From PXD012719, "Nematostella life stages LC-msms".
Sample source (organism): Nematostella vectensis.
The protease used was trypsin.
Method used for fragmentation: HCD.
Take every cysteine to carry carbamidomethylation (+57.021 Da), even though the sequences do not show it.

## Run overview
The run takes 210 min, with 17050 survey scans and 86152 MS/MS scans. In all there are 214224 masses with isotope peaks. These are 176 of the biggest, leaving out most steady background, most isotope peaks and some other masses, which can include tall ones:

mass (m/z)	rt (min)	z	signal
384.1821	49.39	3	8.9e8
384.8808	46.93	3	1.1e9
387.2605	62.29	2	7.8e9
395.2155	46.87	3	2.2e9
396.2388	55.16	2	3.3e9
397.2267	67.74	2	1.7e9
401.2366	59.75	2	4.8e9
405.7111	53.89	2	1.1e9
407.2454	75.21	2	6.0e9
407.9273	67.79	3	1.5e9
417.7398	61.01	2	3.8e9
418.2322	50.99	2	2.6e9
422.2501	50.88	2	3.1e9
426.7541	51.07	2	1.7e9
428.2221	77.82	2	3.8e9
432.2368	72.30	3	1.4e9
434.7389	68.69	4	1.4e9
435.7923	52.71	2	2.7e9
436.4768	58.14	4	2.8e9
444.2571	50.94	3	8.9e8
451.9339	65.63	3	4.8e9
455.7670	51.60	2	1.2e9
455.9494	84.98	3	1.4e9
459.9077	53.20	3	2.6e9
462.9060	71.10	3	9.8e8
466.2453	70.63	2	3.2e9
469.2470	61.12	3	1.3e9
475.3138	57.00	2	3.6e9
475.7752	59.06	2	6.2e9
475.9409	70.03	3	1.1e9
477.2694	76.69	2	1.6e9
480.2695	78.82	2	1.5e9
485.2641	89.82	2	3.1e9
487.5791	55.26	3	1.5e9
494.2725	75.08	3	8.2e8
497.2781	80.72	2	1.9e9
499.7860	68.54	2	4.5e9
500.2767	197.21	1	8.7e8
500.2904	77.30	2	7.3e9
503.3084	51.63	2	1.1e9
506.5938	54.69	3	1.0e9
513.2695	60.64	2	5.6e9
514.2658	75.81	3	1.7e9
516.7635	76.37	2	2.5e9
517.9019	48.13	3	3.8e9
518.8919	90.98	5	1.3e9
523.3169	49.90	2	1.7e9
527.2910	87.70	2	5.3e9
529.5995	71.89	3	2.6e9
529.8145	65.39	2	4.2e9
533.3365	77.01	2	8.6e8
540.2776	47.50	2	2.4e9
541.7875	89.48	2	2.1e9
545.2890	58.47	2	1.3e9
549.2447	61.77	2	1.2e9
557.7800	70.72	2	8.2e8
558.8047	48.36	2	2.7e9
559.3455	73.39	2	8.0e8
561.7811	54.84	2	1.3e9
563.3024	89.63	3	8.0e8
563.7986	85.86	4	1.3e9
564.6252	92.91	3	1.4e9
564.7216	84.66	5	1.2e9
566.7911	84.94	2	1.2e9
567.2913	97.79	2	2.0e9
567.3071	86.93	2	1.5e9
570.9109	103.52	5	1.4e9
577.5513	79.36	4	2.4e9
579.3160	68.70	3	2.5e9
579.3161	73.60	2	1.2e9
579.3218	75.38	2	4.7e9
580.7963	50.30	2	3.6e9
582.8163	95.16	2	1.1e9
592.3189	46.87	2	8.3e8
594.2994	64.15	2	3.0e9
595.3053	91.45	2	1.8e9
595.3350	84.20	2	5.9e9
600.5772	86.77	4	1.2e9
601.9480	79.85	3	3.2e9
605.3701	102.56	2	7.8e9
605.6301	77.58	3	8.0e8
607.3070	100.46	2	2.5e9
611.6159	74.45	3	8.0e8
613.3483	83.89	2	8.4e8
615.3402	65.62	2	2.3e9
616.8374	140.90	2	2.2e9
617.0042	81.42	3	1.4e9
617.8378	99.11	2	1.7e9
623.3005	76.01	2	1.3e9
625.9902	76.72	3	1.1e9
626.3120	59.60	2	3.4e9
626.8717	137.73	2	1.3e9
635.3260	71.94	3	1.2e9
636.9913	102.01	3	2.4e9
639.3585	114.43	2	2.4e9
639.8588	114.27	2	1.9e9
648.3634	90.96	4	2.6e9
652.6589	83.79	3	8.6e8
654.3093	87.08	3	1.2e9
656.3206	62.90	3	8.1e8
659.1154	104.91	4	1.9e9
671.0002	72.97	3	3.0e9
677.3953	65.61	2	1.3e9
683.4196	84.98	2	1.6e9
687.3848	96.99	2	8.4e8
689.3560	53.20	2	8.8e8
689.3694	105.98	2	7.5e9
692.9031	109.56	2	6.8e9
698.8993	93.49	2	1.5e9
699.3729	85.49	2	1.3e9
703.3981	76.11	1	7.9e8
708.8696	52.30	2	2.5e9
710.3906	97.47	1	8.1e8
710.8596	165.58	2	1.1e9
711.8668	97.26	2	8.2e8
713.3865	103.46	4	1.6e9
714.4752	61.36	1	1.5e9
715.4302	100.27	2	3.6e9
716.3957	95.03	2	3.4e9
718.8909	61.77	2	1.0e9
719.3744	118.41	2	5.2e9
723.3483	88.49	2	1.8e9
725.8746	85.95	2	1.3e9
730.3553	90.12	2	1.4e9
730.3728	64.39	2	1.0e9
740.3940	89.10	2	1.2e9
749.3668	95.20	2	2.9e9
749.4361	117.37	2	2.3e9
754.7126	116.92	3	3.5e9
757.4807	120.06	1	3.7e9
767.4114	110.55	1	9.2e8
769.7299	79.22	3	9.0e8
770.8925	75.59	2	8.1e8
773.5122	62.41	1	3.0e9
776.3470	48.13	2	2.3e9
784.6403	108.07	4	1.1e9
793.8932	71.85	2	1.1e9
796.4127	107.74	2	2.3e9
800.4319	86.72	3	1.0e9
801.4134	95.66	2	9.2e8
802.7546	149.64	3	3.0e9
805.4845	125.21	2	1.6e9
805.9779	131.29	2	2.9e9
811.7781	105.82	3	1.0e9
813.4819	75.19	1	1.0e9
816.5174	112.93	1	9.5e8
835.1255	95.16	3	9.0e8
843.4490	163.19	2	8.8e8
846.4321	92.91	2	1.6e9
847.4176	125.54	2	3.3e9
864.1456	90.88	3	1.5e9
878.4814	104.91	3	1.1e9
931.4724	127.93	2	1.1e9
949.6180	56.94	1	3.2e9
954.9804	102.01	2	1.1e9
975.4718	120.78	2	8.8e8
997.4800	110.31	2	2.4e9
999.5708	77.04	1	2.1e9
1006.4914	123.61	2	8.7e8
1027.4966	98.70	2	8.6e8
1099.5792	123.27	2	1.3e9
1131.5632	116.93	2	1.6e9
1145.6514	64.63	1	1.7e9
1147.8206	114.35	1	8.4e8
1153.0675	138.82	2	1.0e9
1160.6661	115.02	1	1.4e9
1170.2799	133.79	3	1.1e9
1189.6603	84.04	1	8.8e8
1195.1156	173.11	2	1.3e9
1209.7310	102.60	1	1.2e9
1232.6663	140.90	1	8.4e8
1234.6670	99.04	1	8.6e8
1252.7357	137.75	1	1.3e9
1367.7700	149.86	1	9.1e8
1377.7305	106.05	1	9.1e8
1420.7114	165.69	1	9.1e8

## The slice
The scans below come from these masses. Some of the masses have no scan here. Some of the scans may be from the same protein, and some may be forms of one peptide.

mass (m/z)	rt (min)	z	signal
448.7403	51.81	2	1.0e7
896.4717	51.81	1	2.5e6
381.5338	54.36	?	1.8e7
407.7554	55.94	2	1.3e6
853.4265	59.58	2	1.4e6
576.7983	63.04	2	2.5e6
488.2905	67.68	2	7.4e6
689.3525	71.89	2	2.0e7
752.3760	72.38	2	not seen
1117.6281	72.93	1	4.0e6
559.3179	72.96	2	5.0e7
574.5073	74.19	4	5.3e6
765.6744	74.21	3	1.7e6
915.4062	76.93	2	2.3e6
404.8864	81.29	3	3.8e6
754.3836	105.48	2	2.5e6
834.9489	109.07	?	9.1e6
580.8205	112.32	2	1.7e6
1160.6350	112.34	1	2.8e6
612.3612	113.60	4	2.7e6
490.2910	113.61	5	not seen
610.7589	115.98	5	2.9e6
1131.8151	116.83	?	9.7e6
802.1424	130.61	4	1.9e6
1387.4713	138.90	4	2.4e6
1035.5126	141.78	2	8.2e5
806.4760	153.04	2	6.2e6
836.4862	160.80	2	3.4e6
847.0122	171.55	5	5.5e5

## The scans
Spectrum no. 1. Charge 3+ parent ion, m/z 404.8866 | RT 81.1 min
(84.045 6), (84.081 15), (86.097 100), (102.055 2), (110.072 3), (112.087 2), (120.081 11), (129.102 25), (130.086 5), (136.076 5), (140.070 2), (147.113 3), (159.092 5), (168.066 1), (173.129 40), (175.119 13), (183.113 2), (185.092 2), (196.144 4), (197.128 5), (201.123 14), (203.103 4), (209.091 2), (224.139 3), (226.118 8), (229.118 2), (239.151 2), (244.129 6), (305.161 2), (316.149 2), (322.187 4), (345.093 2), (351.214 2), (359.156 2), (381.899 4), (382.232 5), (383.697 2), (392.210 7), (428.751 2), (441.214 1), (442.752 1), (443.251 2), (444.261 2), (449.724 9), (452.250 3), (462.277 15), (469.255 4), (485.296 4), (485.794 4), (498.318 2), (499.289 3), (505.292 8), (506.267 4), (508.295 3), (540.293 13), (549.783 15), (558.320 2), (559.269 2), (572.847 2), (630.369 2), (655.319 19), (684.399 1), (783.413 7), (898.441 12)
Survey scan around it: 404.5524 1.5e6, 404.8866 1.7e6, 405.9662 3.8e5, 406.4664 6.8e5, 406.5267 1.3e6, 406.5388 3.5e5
Peak identities:
175.12	y1
322.19	y2
469.26	y3
540.29	y4
655.32	y5
783.41	y6
392.21	y6++
898.44	y7
449.72	y7++
506.27	y8++
549.78	y9++
201.12	b2
305.16	y2-NH3
383.70	y6-NH3++
441.21	y7-NH3++
183.11	b2-H2O
173.13	a2
229.12	LD internal
244.13	DK internal
316.15	SLD internal
359.16	DKD internal
84.08	imm(K-NH3)
86.10	imm(L/I)
112.09	imm(R-NH3)
120.08	imm(F)
Candidate peptides:
  ISLDKDAFFR via the M+1 peak (confidence 0.99)
Protein: FACT complex subunit (NEMVEDRAFT_v1g247576, A7SV15)

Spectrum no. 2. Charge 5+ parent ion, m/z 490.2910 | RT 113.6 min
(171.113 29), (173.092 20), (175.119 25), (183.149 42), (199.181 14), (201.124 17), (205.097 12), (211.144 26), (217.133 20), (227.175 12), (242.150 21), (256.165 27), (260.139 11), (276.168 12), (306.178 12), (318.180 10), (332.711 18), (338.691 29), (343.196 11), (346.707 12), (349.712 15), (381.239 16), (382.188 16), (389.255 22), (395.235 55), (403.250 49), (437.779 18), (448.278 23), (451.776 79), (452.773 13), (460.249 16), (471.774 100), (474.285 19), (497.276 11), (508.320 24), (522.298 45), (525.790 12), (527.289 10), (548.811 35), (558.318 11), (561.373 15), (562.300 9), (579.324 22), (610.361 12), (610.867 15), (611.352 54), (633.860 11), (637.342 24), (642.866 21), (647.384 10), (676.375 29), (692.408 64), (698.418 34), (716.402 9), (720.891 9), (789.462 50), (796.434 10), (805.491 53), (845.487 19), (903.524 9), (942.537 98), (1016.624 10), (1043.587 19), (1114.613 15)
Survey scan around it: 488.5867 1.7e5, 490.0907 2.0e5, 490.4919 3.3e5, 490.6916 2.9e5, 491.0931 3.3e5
Peak identities:
448.28	y4
698.42	y6
349.71	y6++
845.49	y7
942.54	y8
471.77	y8++
1043.59	y9
522.30	y9++
1114.61	y10
642.87	y12++
716.40	y13++
579.32	b5
692.41	b6
346.71	b6++
805.49	b7
403.25	b7++
451.78	b8++
508.32	b9++
610.36	b11++
548.81	y10-H2O++
633.86	y12-H2O++
562.30	b5-NH3
171.11	GI internal
173.09	AT internal
183.15	LP-CO internal
199.18	II-CO internal
201.12	IS internal
205.10	FG internal
211.14	LP internal
227.18	II internal
242.15	GIA internal
318.18	LFG internal
343.20	GIAT internal
382.19	PFH internal
610.87	b11++ M+1
Candidate peptides:
  KHEAIILPLFGIATPFHISTIK via the M+1 peak (confidence 0.99)
Protein: FACT complex subunit (NEMVEDRAFT_v1g247576, A7SV15)

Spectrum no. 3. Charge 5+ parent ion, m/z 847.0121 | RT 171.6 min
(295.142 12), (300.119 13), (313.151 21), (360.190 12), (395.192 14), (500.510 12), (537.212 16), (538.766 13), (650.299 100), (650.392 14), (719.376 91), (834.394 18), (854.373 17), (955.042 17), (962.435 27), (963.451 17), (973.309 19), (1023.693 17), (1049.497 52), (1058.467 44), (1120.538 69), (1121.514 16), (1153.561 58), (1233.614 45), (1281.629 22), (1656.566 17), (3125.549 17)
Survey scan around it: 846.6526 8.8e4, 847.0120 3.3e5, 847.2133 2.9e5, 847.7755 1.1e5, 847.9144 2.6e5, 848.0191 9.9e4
Peak identities:
719.38	y6
360.19	y6++
1049.50	y9
1120.54	y10
537.21	b4
650.30	b5
834.39	b7
962.44	b8
1233.61	b11
295.14	PSQ-H2O internal
313.15	PSQ internal
Candidate peptides:
  VCNYLPSQIASECNAIVSEYGSTVLQIIANTDPTTLCK via the M+1 peak (confidence 0.50)
  none of these (confidence 0.50)
Protein: Prosaposin (NEMVEDRAFT_v1g248018, A7SXX5), if the peptide is right

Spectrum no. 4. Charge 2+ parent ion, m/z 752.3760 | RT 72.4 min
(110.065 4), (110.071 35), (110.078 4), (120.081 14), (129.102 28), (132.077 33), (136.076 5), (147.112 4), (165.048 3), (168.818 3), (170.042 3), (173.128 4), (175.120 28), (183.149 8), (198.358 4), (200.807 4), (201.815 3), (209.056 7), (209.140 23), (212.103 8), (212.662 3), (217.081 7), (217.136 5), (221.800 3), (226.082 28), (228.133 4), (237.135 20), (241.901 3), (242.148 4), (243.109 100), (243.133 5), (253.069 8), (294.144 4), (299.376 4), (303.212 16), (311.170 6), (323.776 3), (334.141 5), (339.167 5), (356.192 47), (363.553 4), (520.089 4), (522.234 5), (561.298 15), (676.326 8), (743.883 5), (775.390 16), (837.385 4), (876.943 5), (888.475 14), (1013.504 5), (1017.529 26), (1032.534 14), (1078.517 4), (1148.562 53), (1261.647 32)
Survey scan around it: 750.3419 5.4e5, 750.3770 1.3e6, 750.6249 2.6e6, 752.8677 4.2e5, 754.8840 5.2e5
Peak identities:
175.12	y1
303.21	y2
561.30	y4
676.33	y5
775.39	y6
888.48	y7
1017.53	y8
1148.56	y9
1261.65	y10
243.11	b2
356.19	b3
226.08	b2-NH3
339.17	b3-NH3
242.15	QI internal
243.13	EI internal
Candidate peptides:
  NQIMEIVDEEKR (confidence 0.99)
Protein: FACT complex subunit (NEMVEDRAFT_v1g247576, A7SV15)

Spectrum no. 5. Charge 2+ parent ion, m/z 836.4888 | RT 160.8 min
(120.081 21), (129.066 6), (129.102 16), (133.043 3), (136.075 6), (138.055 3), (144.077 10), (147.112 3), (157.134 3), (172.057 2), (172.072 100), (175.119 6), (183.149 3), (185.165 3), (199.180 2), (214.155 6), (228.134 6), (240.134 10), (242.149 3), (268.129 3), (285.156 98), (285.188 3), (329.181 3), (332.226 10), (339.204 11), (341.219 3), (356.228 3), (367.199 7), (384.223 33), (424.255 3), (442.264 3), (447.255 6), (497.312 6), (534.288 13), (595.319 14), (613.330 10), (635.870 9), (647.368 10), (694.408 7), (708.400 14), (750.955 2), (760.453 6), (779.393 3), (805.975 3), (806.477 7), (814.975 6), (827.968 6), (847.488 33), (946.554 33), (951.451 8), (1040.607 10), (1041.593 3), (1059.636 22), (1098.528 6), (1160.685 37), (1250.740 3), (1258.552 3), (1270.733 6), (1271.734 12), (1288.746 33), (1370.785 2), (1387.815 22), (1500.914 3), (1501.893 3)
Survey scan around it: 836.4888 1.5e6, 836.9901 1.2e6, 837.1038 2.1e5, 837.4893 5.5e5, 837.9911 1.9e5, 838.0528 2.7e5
Peak identities:
147.11	y1
332.23	y3
447.26	y4
534.29	y5
647.37	y6
760.45	y7
847.49	y8
946.55	y9
1059.64	y10
1160.69	y11
1288.75	y12
1387.82	y13
694.41	y13++
750.96	y14++
172.07	b1
285.16	b2
384.22	b3
613.33	b5
129.10	y1-H2O
1270.73	y12-H2O
635.87	y12-H2O++
1370.79	y13-NH3
268.13	b2-NH3
367.20	b3-NH3
595.32	b5-H2O
708.40	b6-H2O
144.08	a1
356.23	a3
827.97	p-NH3++
228.13	VQ internal
329.18	VQT internal
341.22	IVQ internal
442.26	IVQT internal
Candidate peptides:
  [Carbamyl]-QIVQTLVSLLSDGKK (confidence 0.90)
Protein: Prosaposin (NEMVEDRAFT_v1g248018, A7SXX5)

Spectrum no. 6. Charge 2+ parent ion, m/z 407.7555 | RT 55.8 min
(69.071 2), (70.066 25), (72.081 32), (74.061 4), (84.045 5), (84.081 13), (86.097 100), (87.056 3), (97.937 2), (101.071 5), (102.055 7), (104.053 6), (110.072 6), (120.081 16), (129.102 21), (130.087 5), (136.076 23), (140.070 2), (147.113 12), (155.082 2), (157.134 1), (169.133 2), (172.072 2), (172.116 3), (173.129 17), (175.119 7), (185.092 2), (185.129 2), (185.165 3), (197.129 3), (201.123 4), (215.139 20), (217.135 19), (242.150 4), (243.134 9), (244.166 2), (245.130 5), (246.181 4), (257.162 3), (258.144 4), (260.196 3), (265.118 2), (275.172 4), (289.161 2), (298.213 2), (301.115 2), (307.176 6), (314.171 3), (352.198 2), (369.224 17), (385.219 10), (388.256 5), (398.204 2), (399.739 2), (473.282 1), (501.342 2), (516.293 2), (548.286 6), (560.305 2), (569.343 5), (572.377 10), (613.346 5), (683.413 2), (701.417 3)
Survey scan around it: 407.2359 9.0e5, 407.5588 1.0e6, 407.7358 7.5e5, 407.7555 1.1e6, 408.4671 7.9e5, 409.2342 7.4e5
Peak identities:
147.11	y1
275.17	y2
388.26	y3
501.34	y4
572.38	y5
701.42	y6
243.13	b2
314.17	b3
129.10	y1-H2O
130.09	y1-NH3
257.16	y2-H2O
258.14	y2-NH3
683.41	y6-H2O
215.14	a2
298.21	ALL internal
84.05	imm(E-H2O)
84.08	imm(K-NH3)
86.10	imm(L/I)
101.07	imm(Q)
102.06	imm(E)
Candidate peptides:
  LEALLQK (confidence 0.99)
Protein: Cysteine--tRNA ligase, cytoplasmic (NEMVEDRAFT_v1g159064, A7RID2)

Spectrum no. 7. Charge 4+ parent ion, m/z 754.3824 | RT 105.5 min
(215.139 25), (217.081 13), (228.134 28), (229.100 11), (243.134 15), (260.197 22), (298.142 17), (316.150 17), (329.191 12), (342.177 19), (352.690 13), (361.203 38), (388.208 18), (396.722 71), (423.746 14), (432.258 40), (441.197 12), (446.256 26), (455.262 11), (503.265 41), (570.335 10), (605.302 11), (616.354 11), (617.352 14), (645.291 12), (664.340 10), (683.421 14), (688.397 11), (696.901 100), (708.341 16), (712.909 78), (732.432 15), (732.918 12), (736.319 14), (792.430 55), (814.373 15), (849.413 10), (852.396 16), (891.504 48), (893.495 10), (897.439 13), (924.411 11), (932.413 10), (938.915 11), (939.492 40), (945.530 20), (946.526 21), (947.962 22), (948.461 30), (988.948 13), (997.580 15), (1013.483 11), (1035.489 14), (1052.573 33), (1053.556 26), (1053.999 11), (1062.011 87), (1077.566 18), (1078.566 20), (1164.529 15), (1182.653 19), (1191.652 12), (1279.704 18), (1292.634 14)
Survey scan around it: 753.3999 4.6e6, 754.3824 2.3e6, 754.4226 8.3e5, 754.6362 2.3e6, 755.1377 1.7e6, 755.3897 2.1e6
Peak identities:
260.20	y2
849.41	y7
1035.49	y8
1164.53	y9
1292.63	y10
897.44	y15++
947.96	y16++
1013.48	y17++
1062.01	y18++
708.34	y18+++
361.20	b6++
792.43	b7
396.72	b7++
891.50	b8
446.26	b8++
352.69	b6-NH3++
388.21	b7-NH3++
298.14	SLD-H2O internal
316.15	SLD internal
645.29	PMTSLD internal
948.46	y16++ M+1
Candidate peptides:
  KVEHINAVPMTSLDSVKEWLNSCDIK via the M+1 peak (confidence 0.90)
Protein: FACT complex subunit (NEMVEDRAFT_v1g247576, A7SV15)

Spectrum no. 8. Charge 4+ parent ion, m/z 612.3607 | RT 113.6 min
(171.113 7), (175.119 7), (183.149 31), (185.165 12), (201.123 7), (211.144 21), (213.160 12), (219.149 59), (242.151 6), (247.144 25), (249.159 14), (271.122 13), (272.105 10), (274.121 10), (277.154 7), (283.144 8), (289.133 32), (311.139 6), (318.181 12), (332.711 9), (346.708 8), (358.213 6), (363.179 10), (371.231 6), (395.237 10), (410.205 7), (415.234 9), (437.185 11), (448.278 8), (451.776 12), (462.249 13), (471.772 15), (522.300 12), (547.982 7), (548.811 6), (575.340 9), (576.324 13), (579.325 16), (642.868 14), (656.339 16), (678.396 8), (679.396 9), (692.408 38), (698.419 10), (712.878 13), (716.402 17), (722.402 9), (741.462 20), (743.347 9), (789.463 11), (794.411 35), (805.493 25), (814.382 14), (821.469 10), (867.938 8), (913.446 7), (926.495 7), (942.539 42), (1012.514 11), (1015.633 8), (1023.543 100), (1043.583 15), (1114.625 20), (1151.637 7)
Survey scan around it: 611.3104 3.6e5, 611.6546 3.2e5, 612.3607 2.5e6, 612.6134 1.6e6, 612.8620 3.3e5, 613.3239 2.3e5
Peak identities:
448.28	y4
698.42	y6
942.54	y8
471.77	y8++
1043.58	y9
522.30	y9++
1114.63	y10
642.87	y12++
716.40	y13++
821.47	y15++
547.98	y15+++
579.33	b5
692.41	b6
346.71	b6++
805.49	b7
451.78	b8++
1015.63	b9
548.81	y10-H2O++
242.15	GIA internal
318.18	LFG internal
358.21	PLF internal
415.23	PLFG internal
Candidate peptides:
  KHEAIILPLFGIATPFHISTIK (confidence 0.99)
Protein: FACT complex subunit (NEMVEDRAFT_v1g247576, A7SV15)

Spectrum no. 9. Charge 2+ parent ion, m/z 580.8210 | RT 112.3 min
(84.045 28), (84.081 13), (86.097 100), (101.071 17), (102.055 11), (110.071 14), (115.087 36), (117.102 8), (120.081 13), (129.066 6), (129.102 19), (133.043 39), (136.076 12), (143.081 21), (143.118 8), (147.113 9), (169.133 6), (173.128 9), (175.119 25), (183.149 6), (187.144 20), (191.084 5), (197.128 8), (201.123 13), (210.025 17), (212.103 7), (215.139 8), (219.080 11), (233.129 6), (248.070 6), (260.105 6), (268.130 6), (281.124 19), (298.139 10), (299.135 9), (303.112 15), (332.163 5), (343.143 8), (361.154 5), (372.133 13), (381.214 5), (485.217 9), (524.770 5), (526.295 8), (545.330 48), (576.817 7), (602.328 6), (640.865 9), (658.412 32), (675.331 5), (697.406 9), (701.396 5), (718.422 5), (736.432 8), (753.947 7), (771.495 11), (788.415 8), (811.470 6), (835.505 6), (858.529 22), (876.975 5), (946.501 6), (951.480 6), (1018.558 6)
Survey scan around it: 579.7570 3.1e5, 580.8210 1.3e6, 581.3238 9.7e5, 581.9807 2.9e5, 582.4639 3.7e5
Peak identities:
147.11	y1
545.33	y5
658.41	y6
771.50	y7
858.53	y8
1018.56	y9
143.08	b1
303.11	b2
129.10	y1-H2O
372.13	b3-H2O
485.22	b4-H2O
115.09	a1
343.14	CSI-H2O internal
361.15	CSI internal
84.08	imm(K-NH3)
86.10	imm(L/I)
133.04	imm(C(cam))
Candidate peptides:
  [Carbamyl]-VCSILPSTIK (confidence 0.85)
  none of these (confidence 0.15)
Protein: Prosaposin (NEMVEDRAFT_v1g248018, A7SXX5)

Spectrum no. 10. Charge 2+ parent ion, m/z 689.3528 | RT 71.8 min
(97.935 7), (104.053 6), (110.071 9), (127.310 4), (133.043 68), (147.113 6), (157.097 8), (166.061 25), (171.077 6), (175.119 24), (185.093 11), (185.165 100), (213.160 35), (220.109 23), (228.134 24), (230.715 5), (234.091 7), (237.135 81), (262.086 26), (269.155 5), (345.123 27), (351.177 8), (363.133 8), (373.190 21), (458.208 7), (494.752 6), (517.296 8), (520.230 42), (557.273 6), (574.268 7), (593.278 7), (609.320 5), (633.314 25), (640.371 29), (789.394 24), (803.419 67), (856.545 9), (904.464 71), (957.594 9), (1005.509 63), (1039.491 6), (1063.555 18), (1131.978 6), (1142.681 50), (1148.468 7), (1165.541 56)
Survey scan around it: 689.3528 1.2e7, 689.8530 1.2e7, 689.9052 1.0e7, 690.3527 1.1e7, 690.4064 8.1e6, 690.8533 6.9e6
Peak identities:
175.12	y1
520.23	y4
633.31	y5
803.42	y7
904.46	y8
1005.51	y9
1165.54	y10
213.16	b2
373.19	b3
494.75	y9-NH3++
574.27	y10-H2O++
557.27	b5-H2O
185.17	a2
234.09	CT-CO internal
262.09	CT internal
345.12	CTT-H2O internal
363.13	CTT internal
133.04	imm(C(cam))
Candidate peptides:
  LVCTTLGLCANR (confidence 0.99)
Protein: Prosaposin (NEMVEDRAFT_v1g248018, A7SXX5)

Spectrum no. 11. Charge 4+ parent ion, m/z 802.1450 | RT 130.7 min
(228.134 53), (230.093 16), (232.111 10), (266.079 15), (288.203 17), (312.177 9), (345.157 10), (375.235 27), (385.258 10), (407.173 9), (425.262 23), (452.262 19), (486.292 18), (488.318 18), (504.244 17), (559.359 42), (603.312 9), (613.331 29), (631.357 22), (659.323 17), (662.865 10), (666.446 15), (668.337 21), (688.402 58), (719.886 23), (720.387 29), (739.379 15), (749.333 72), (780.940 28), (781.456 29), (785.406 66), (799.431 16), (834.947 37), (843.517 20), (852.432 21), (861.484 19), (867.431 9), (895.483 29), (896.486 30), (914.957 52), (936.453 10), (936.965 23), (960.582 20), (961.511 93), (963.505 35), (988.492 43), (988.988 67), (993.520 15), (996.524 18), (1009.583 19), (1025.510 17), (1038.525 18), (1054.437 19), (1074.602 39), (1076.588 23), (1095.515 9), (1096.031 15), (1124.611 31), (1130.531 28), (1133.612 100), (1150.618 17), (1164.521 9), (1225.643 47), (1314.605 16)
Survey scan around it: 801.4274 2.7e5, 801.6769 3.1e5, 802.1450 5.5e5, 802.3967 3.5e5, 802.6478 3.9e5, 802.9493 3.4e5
Peak identities:
312.18	y2
425.26	y3
666.45	y5
781.46	y6
896.49	y7
1009.58	y8
1124.61	y9
1225.64	y10
613.33	y10++
662.87	y11++
719.89	y12++
785.41	y13++
834.95	y14++
914.96	y15++
988.49	y16++
659.32	y16+++
852.43	b7
1130.53	b9
345.16	VMN internal
407.17	VFC internal
720.39	y12++ M+1
988.99	y16++ M+1
Candidate peptides:
  VLQSYFNYDVFCVMNVTDIDDKIIHR via the M+1 peak (confidence 0.98)
Protein: Cysteine--tRNA ligase, cytoplasmic (NEMVEDRAFT_v1g159064, A7RID2)

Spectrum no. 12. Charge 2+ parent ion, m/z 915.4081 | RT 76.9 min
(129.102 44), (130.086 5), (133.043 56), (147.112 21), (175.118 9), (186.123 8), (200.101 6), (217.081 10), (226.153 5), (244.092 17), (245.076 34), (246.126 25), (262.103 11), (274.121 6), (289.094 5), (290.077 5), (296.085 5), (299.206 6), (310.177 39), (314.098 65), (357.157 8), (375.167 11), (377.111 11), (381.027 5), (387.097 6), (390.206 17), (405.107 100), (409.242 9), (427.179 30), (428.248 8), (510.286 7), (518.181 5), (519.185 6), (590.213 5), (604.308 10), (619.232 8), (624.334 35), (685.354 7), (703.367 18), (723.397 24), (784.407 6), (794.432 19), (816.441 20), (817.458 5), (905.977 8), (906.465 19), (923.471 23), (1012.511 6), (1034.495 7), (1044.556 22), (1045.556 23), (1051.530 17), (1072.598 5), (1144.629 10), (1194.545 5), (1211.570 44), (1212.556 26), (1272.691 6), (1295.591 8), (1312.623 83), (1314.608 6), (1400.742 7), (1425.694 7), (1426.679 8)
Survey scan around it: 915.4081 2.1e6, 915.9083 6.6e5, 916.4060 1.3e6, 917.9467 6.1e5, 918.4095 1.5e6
Peak identities:
147.11	y1
310.18	y2
409.24	y3
510.29	y4
624.33	y5
723.40	y6
794.43	y7
923.47	y8
1051.53	y9
1211.57	y10
1312.62	y11
1425.69	y12
245.08	b2
405.11	b3
518.18	b4
619.23	b5
129.10	y1-H2O
130.09	y1-NH3
906.47	y8-NH3
1034.50	y9-NH3
1194.55	y10-NH3
1295.59	y11-NH3
387.10	b3-H2O
217.08	a2
377.11	a3
246.13	CI-CO internal
274.12	CI internal
289.09	CQ internal
290.08	EC internal
357.16	CIT-H2O internal
375.17	CIT internal
519.19	TCQE internal
133.04	imm(C(cam))
Candidate peptides:
  DECITCQEAVNTVYK (confidence 0.99)
Protein: Prosaposin (NEMVEDRAFT_v1g248018, A7SXX5)

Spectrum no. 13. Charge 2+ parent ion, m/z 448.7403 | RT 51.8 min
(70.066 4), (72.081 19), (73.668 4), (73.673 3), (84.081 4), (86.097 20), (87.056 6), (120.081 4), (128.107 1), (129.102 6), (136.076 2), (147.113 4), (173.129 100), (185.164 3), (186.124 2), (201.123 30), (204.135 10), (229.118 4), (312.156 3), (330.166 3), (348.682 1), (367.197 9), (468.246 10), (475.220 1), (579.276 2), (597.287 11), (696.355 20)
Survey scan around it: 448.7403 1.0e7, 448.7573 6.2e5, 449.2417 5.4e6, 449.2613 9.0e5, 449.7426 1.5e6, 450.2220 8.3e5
Peak identities:
147.11	y1
204.14	y2
367.20	y3
468.25	y4
597.29	y5
696.36	y6
348.68	y6++
201.12	b2
129.10	y1-H2O
186.12	y2-H2O
579.28	y5-H2O
173.13	a2
229.12	VE internal
312.16	VET-H2O internal
330.17	VET internal
72.08	imm(V)
84.08	imm(K-NH3)
86.10	imm(L/I)
136.08	imm(Y)
Candidate peptides:
  SLVETYGK (confidence 0.99)
Protein: Prosaposin (NEMVEDRAFT_v1g248018, A7SXX5)

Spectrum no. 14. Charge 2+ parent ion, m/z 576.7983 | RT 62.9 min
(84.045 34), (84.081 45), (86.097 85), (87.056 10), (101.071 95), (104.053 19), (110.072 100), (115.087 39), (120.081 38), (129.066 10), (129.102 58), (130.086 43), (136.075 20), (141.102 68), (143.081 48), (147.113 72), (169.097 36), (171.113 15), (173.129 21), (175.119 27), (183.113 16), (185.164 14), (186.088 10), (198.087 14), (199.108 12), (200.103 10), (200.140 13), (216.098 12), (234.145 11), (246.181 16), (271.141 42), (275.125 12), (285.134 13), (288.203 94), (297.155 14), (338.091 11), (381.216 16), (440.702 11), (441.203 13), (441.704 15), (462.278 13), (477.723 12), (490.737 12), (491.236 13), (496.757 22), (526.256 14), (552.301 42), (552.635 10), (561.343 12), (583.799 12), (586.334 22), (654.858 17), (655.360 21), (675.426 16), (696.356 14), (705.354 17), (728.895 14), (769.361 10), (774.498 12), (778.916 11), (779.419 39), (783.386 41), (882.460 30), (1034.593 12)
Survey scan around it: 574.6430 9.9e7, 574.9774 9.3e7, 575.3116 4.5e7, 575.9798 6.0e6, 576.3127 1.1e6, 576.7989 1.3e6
Peak identities:
147.11	y1
234.15	y2
381.22	y3
696.36	y6
783.39	y7
882.46	y8
143.08	b2
271.14	b3
129.10	y1-H2O
130.09	y1-NH3
496.76	y9-H2O++
526.26	b6-H2O
115.09	a2
84.05	imm(Q-NH3)
84.08	imm(K-NH3)
86.10	imm(L/I)
101.07	imm(Q)
120.08	imm(F)
Candidate peptides:
  AAQVSSDIFSK (confidence 0.99)
Protein: FACT complex subunit (NEMVEDRAFT_v1g247576, A7SV15)

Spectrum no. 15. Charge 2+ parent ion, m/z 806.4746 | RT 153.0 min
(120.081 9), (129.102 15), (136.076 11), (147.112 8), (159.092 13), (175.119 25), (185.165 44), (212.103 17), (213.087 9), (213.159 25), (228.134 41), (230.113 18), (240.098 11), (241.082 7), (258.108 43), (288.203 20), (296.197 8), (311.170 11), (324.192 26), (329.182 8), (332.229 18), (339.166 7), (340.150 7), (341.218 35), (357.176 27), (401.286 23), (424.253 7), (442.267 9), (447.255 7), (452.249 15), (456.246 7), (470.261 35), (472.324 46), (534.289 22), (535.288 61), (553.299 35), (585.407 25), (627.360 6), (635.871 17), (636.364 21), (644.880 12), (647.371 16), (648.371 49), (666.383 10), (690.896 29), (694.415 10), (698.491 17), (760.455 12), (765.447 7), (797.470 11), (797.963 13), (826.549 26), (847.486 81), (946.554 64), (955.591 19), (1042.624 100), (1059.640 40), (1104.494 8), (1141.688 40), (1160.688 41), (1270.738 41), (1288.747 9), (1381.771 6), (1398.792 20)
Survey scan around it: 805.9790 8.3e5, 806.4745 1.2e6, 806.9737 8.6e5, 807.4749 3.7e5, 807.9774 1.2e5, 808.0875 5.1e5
Compared with scan 5, the neutral mass is about 60.03 Da lighter. Recurring here: scan 5's y6, y7, y8, y9, y10, y11, y12 and y13++. Shifted by that mass: that scan's b3 to 324.19, b5 to 553.30.
Peak identities:
147.11	y1
332.23	y3
447.26	y4
534.29	y5
647.37	y6
760.46	y7
847.49	y8
424.25	y8++
946.55	y9
1059.64	y10
1160.69	y11
1288.75	y12
644.88	y12++
694.42	y13++
324.19	b3
452.25	b4
553.30	b5
666.38	b6
765.45	b7
129.10	y1-H2O
1042.62	y10-NH3
1270.74	y12-H2O
635.87	y12-H2O++
636.36	y12-NH3++
535.29	b5-H2O
648.37	b6-H2O
296.20	a3
797.47	p-H2O++
797.96	p-NH3++
185.17	IV-CO internal
212.10	QT-H2O internal
213.16	IV internal
228.13	VQ internal
230.11	QT internal
311.17	VQT-H2O internal
329.18	VQT internal
341.22	IVQ internal
442.27	IVQT internal
Candidate peptides:
  [Gln->pyro-Glu]-QIVQTLVSLLSDGKK (confidence 0.90)
Protein: Prosaposin (NEMVEDRAFT_v1g248018, A7SXX5)

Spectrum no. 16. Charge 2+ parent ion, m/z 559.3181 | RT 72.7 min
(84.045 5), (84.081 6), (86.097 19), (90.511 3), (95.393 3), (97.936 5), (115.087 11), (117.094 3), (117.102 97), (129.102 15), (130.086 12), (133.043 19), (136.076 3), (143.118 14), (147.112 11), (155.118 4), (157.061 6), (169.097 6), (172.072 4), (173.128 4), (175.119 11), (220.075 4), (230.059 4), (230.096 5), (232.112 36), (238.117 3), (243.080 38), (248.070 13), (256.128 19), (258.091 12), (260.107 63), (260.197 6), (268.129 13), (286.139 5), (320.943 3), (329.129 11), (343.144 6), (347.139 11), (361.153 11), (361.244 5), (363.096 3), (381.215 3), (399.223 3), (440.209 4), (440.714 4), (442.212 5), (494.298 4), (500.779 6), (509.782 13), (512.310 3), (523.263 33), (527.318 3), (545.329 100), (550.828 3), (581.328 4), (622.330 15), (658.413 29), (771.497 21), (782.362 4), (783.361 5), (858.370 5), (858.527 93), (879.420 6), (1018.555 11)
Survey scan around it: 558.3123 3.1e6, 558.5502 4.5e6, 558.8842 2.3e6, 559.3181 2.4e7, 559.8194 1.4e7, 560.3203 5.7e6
Relative to scan 9, this peptide measures about 43.01 Da lighter. Recurring here: scan 9's y1, y5, y6, y7, y8 and y9. Shifted by that mass: scan 9's b2 to 260.11.
Peak identities:
147.11	y1
260.20	y2
361.24	y3
545.33	y5
658.41	y6
771.50	y7
858.53	y8
1018.56	y9
509.78	y9++
260.11	b2
347.14	b3
129.10	y1-H2O
130.09	y1-NH3
527.32	y5-H2O
500.78	y9-H2O++
329.13	b3-H2O
442.21	b4-H2O
232.11	a2
220.08	CS-CO internal
230.06	CS-H2O internal
248.07	CS internal
268.13	PST-H2O internal
286.14	PST internal
343.14	CSI-H2O internal
361.15	CSI internal
399.22	LPST internal
84.08	imm(K-NH3)
86.10	imm(L/I)
133.04	imm(C(cam))
Candidate peptides:
  VCSILPSTIK (confidence 0.99)
Protein: Prosaposin (NEMVEDRAFT_v1g248018, A7SXX5)

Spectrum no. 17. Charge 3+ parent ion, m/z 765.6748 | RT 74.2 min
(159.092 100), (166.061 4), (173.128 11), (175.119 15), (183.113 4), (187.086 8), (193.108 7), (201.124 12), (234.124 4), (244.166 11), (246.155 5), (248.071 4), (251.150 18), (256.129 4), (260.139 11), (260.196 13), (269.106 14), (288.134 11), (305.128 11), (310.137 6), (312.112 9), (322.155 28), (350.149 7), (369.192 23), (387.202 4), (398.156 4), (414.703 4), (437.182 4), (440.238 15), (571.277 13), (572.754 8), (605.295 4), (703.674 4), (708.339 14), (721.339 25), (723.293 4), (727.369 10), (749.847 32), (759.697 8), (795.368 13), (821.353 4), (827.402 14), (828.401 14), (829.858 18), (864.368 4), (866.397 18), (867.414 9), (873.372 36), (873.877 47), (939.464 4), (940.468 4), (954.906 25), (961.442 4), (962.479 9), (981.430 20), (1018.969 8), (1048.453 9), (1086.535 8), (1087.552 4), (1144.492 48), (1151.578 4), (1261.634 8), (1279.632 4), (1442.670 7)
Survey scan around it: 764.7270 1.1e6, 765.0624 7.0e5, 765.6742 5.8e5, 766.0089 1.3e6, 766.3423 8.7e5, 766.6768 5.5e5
Peak identities:
175.12	y1
246.16	y2
440.24	y4
571.28	y5
708.34	y6
795.37	y7
866.40	y8
981.43	y9
1144.49	y10
572.75	y10++
721.34	y13++
749.85	y14++
829.86	y15++
873.37	y16++
954.91	y17++
201.12	b2
387.20	b3
821.35	y15-NH3++
864.37	y16-H2O++
183.11	b2-H2O
369.19	b3-H2O
173.13	a2
248.07	SC internal
256.13	GPT internal
260.14	TW-CO internal
269.11	HM internal
288.13	TW internal
322.16	WY-CO internal
350.15	WY internal
437.18	WYS internal
159.09	imm(W)
873.88	y16++ M+1
Candidate peptides:
  VTWYSCGPTVYDASHMGHAR (confidence 0.99)
Protein: Cysteine--tRNA ligase, cytoplasmic (NEMVEDRAFT_v1g159064, A7RID2)

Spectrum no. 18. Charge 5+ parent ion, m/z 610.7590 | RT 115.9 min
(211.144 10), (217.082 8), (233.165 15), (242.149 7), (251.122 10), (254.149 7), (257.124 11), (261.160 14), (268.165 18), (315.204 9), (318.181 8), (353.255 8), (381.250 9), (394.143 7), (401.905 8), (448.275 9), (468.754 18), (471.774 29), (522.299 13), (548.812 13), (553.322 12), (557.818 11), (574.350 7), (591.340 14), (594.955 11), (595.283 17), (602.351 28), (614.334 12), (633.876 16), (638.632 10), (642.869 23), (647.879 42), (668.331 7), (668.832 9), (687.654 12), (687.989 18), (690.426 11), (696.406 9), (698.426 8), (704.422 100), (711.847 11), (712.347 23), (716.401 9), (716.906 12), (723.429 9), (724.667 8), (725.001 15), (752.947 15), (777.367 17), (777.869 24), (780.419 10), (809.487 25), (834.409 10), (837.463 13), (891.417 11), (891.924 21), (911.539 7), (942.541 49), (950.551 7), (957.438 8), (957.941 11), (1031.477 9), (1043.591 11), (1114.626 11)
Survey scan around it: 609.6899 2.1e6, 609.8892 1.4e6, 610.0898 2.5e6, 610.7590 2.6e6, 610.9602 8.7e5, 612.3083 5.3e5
Peak identities:
448.28	y4
698.43	y6
942.54	y8
471.77	y8++
1043.59	y9
522.30	y9++
1114.63	y10
557.82	y10++
642.87	y12++
716.40	y13++
261.16	b2
591.34	b10++
647.88	b11++
704.42	b12++
752.95	b13++
809.49	b14++
911.54	b16++
548.81	y10-H2O++
233.17	a2
211.14	LP internal
242.15	GIA internal
318.18	LFG internal
716.91	y13++ M+1
Candidate peptides:
  LFVDKKHEAIILPLFGIATPFHISTIK via the M+1 peak (confidence 0.99)
Protein: FACT complex subunit (NEMVEDRAFT_v1g247576, A7SV15)

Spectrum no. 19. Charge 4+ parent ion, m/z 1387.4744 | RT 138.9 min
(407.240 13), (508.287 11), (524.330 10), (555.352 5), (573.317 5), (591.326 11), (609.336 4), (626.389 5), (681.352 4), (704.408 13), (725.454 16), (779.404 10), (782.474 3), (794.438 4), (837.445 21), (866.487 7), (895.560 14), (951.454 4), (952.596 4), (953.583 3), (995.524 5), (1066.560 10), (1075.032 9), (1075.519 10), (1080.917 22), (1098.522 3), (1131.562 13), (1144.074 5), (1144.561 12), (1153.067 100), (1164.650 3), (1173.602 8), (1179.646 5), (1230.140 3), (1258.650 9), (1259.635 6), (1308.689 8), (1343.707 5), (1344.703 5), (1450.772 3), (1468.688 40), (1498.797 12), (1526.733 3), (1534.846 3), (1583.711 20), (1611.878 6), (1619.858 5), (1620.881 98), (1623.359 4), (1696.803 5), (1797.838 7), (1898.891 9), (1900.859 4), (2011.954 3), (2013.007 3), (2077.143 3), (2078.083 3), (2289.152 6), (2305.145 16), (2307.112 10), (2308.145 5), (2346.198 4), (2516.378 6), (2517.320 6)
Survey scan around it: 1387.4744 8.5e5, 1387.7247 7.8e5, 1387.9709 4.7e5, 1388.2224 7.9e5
Peak identities: none made
Candidate peptides: no peptide assigned

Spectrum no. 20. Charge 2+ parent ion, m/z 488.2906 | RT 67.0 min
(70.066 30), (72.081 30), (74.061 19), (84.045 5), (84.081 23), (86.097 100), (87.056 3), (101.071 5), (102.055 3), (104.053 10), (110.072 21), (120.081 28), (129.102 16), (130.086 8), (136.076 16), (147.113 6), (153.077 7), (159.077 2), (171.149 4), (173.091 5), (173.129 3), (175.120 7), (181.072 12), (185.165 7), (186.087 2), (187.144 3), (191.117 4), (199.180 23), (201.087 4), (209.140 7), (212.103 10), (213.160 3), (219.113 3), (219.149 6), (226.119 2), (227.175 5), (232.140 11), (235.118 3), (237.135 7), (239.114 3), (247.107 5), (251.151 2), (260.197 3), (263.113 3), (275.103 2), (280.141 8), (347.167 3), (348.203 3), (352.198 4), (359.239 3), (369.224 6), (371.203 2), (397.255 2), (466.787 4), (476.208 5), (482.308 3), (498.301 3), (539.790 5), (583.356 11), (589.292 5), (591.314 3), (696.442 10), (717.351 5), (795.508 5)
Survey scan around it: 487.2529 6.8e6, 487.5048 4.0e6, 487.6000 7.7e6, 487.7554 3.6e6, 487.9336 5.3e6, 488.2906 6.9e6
Peak identities: none made
Candidate peptides: no reliable match

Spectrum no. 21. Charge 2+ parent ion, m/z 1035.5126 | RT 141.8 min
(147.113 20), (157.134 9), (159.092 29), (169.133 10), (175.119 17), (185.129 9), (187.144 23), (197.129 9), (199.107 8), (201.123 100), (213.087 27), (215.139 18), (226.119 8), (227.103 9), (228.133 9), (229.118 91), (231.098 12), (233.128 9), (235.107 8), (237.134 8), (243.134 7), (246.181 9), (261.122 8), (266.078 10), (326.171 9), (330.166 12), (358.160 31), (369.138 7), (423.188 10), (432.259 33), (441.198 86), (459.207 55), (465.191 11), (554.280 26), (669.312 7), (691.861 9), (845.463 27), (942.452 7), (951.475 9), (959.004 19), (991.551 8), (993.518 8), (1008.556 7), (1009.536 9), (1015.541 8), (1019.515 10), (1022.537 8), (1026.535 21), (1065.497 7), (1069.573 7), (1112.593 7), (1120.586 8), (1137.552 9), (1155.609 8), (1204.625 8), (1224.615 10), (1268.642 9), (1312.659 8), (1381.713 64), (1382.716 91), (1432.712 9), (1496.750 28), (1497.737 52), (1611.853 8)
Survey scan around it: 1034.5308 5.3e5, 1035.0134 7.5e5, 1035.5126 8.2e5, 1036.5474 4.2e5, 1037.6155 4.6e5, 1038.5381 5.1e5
Peak identities:
147.11	y1
246.18	y2
432.26	y3
1009.54	y8
691.86	y11++
1497.74	y12
229.12	b2
358.16	b3
459.21	b4
441.20	b4-H2O
554.28	b5-H2O
669.31	b6-H2O
201.12	a2
330.17	a3
187.14	TI-CO internal
197.13	TI-H2O internal
199.11	PE-CO internal
213.09	DP internal
215.14	TI internal
227.10	PE internal
231.10	ET internal
243.13	LE internal
326.17	IDP internal
159.09	imm(W)
Candidate peptides:
  DLETIDPEFYN[Deamidated]SLVWVK via the M+1 peak (confidence 0.45)
  DLETIDPEFYNSLVWVK via the M+2 peak (confidence 0.45)
The extra dalton could be deamidation or an isotope peak.
Protein: HECT-type E3 ubiquitin transferase (NEMVEDRAFT_v1g158690, A7RHD7)

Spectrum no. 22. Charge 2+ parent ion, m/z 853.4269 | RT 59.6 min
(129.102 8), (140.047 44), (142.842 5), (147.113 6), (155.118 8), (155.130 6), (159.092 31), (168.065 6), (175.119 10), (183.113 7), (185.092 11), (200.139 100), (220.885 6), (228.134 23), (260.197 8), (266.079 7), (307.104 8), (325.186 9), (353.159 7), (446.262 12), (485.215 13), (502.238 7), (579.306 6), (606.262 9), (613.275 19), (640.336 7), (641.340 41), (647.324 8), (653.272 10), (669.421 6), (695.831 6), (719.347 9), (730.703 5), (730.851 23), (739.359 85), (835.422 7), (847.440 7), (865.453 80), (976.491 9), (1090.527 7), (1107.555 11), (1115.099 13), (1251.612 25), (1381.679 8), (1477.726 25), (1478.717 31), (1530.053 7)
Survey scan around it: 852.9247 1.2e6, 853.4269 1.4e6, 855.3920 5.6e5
Peak identities:
147.11	y1
260.20	y2
446.26	y4
640.34	y6
865.45	y8
1107.56	y10
647.32	y11++
1477.73	y13
739.36	y13++
228.13	b2
325.19	b3
129.10	y1-H2O
847.44	y8-H2O
976.49	y9-NH3
1090.53	y10-NH3
730.85	y13-NH3++
200.14	a2
185.09	PS internal
485.22	PSWN internal
606.26	PQGHGE internal
613.28	PSWNQ internal
159.09	imm(W)
641.34	y6 M+1
1478.72	y13 M+1
Candidate peptides:
  NLPSWNQPQGHGELK via the M+1 peak (confidence 0.99)
Protein: Cysteine--tRNA ligase, cytoplasmic (NEMVEDRAFT_v1g159064, A7RID2)

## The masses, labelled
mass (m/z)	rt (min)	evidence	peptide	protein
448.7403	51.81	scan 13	SLVETYGK	Prosaposin (A7SXX5)
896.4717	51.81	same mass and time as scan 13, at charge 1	SLVETYGK	Prosaposin (A7SXX5)
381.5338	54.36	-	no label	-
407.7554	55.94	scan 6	LEALLQK	Cysteine--tRNA ligase, cytoplasmic (A7RID2)
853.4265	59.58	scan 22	NLPSWNQPQGHGELK via the M+1 peak	Cysteine--tRNA ligase, cytoplasmic (A7RID2)
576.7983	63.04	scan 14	AAQVSSDIFSK	FACT complex subunit (A7SV15)
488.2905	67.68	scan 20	no label	-
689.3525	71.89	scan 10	LVCTTLGLCANR	Prosaposin (A7SXX5)
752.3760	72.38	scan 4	NQIMEIVDEEKR	FACT complex subunit (A7SV15)
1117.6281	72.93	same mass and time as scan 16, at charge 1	VCSILPSTIK	Prosaposin (A7SXX5)
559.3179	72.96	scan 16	VCSILPSTIK	Prosaposin (A7SXX5)
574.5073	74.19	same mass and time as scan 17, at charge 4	VTWYSCGPTVYDASHMGHAR	Cysteine--tRNA ligase, cytoplasmic (A7RID2)
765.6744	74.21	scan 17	VTWYSCGPTVYDASHMGHAR	Cysteine--tRNA ligase, cytoplasmic (A7RID2)
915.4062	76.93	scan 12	DECITCQEAVNTVYK	Prosaposin (A7SXX5)
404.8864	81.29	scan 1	ISLDKDAFFR via the M+1 peak	FACT complex subunit (A7SV15)
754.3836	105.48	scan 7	KVEHINAVPMTSLDSVKEWLNSCDIK via the M+1 peak	FACT complex subunit (A7SV15)
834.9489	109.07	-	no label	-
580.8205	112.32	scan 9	[Carbamyl]-VCSILPSTIK	Prosaposin (A7SXX5)
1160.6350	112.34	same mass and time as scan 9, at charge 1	[Carbamyl]-VCSILPSTIK	Prosaposin (A7SXX5)
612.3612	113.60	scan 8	KHEAIILPLFGIATPFHISTIK	FACT complex subunit (A7SV15)
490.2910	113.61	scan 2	KHEAIILPLFGIATPFHISTIK via the M+1 peak	FACT complex subunit (A7SV15)
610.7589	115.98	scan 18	LFVDKKHEAIILPLFGIATPFHISTIK via the M+1 peak	FACT complex subunit (A7SV15)
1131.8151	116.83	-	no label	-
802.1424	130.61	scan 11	VLQSYFNYDVFCVMNVTDIDDKIIHR via the M+1 peak	Cysteine--tRNA ligase, cytoplasmic (A7RID2)
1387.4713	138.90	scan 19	no label	-
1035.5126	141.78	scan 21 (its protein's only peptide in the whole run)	DLETIDPEFYN[Deamidated]SLVWVK via the M+1 peak (uncertain)	HECT-type E3 ubiquitin transferase (A7RHD7) (rests on one peptide)
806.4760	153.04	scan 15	[Gln->pyro-Glu]-QIVQTLVSLLSDGKK	Prosaposin (A7SXX5)
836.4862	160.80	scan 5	[Carbamyl]-QIVQTLVSLLSDGKK	Prosaposin (A7SXX5)
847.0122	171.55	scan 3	VCNYLPSQIASECNAIVSEYGSTVLQIIANTDPTTLCK via the M+1 peak (uncertain)	Prosaposin (A7SXX5), if the peptide is right

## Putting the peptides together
- Scans 1, 2, 4, 7, 8, 14 and 18: 6 peptides of FACT complex subunit (NEMVEDRAFT_v1g247576, A7SV15). These scans cover residues 6-15, 195-205, 209-220, 540-566 and 878-903 of its 1043 residues.
- Scans 5, 9, 10, 12, 13, 15 and 16: 5 peptides of Prosaposin (NEMVEDRAFT_v1g248018, A7SXX5). These scans cover residues 68-75, 128-142, 181-195, 272-281 and 307-318 of its 468 residues. Scan 3 may belong here too.
- Scans 6, 11, 17 and 22: 4 peptides of Cysteine--tRNA ligase, cytoplasmic (NEMVEDRAFT_v1g159064, A7RID2). These scans cover residues 5-19, 39-58, 69-94 and 155-161 of its 634 residues.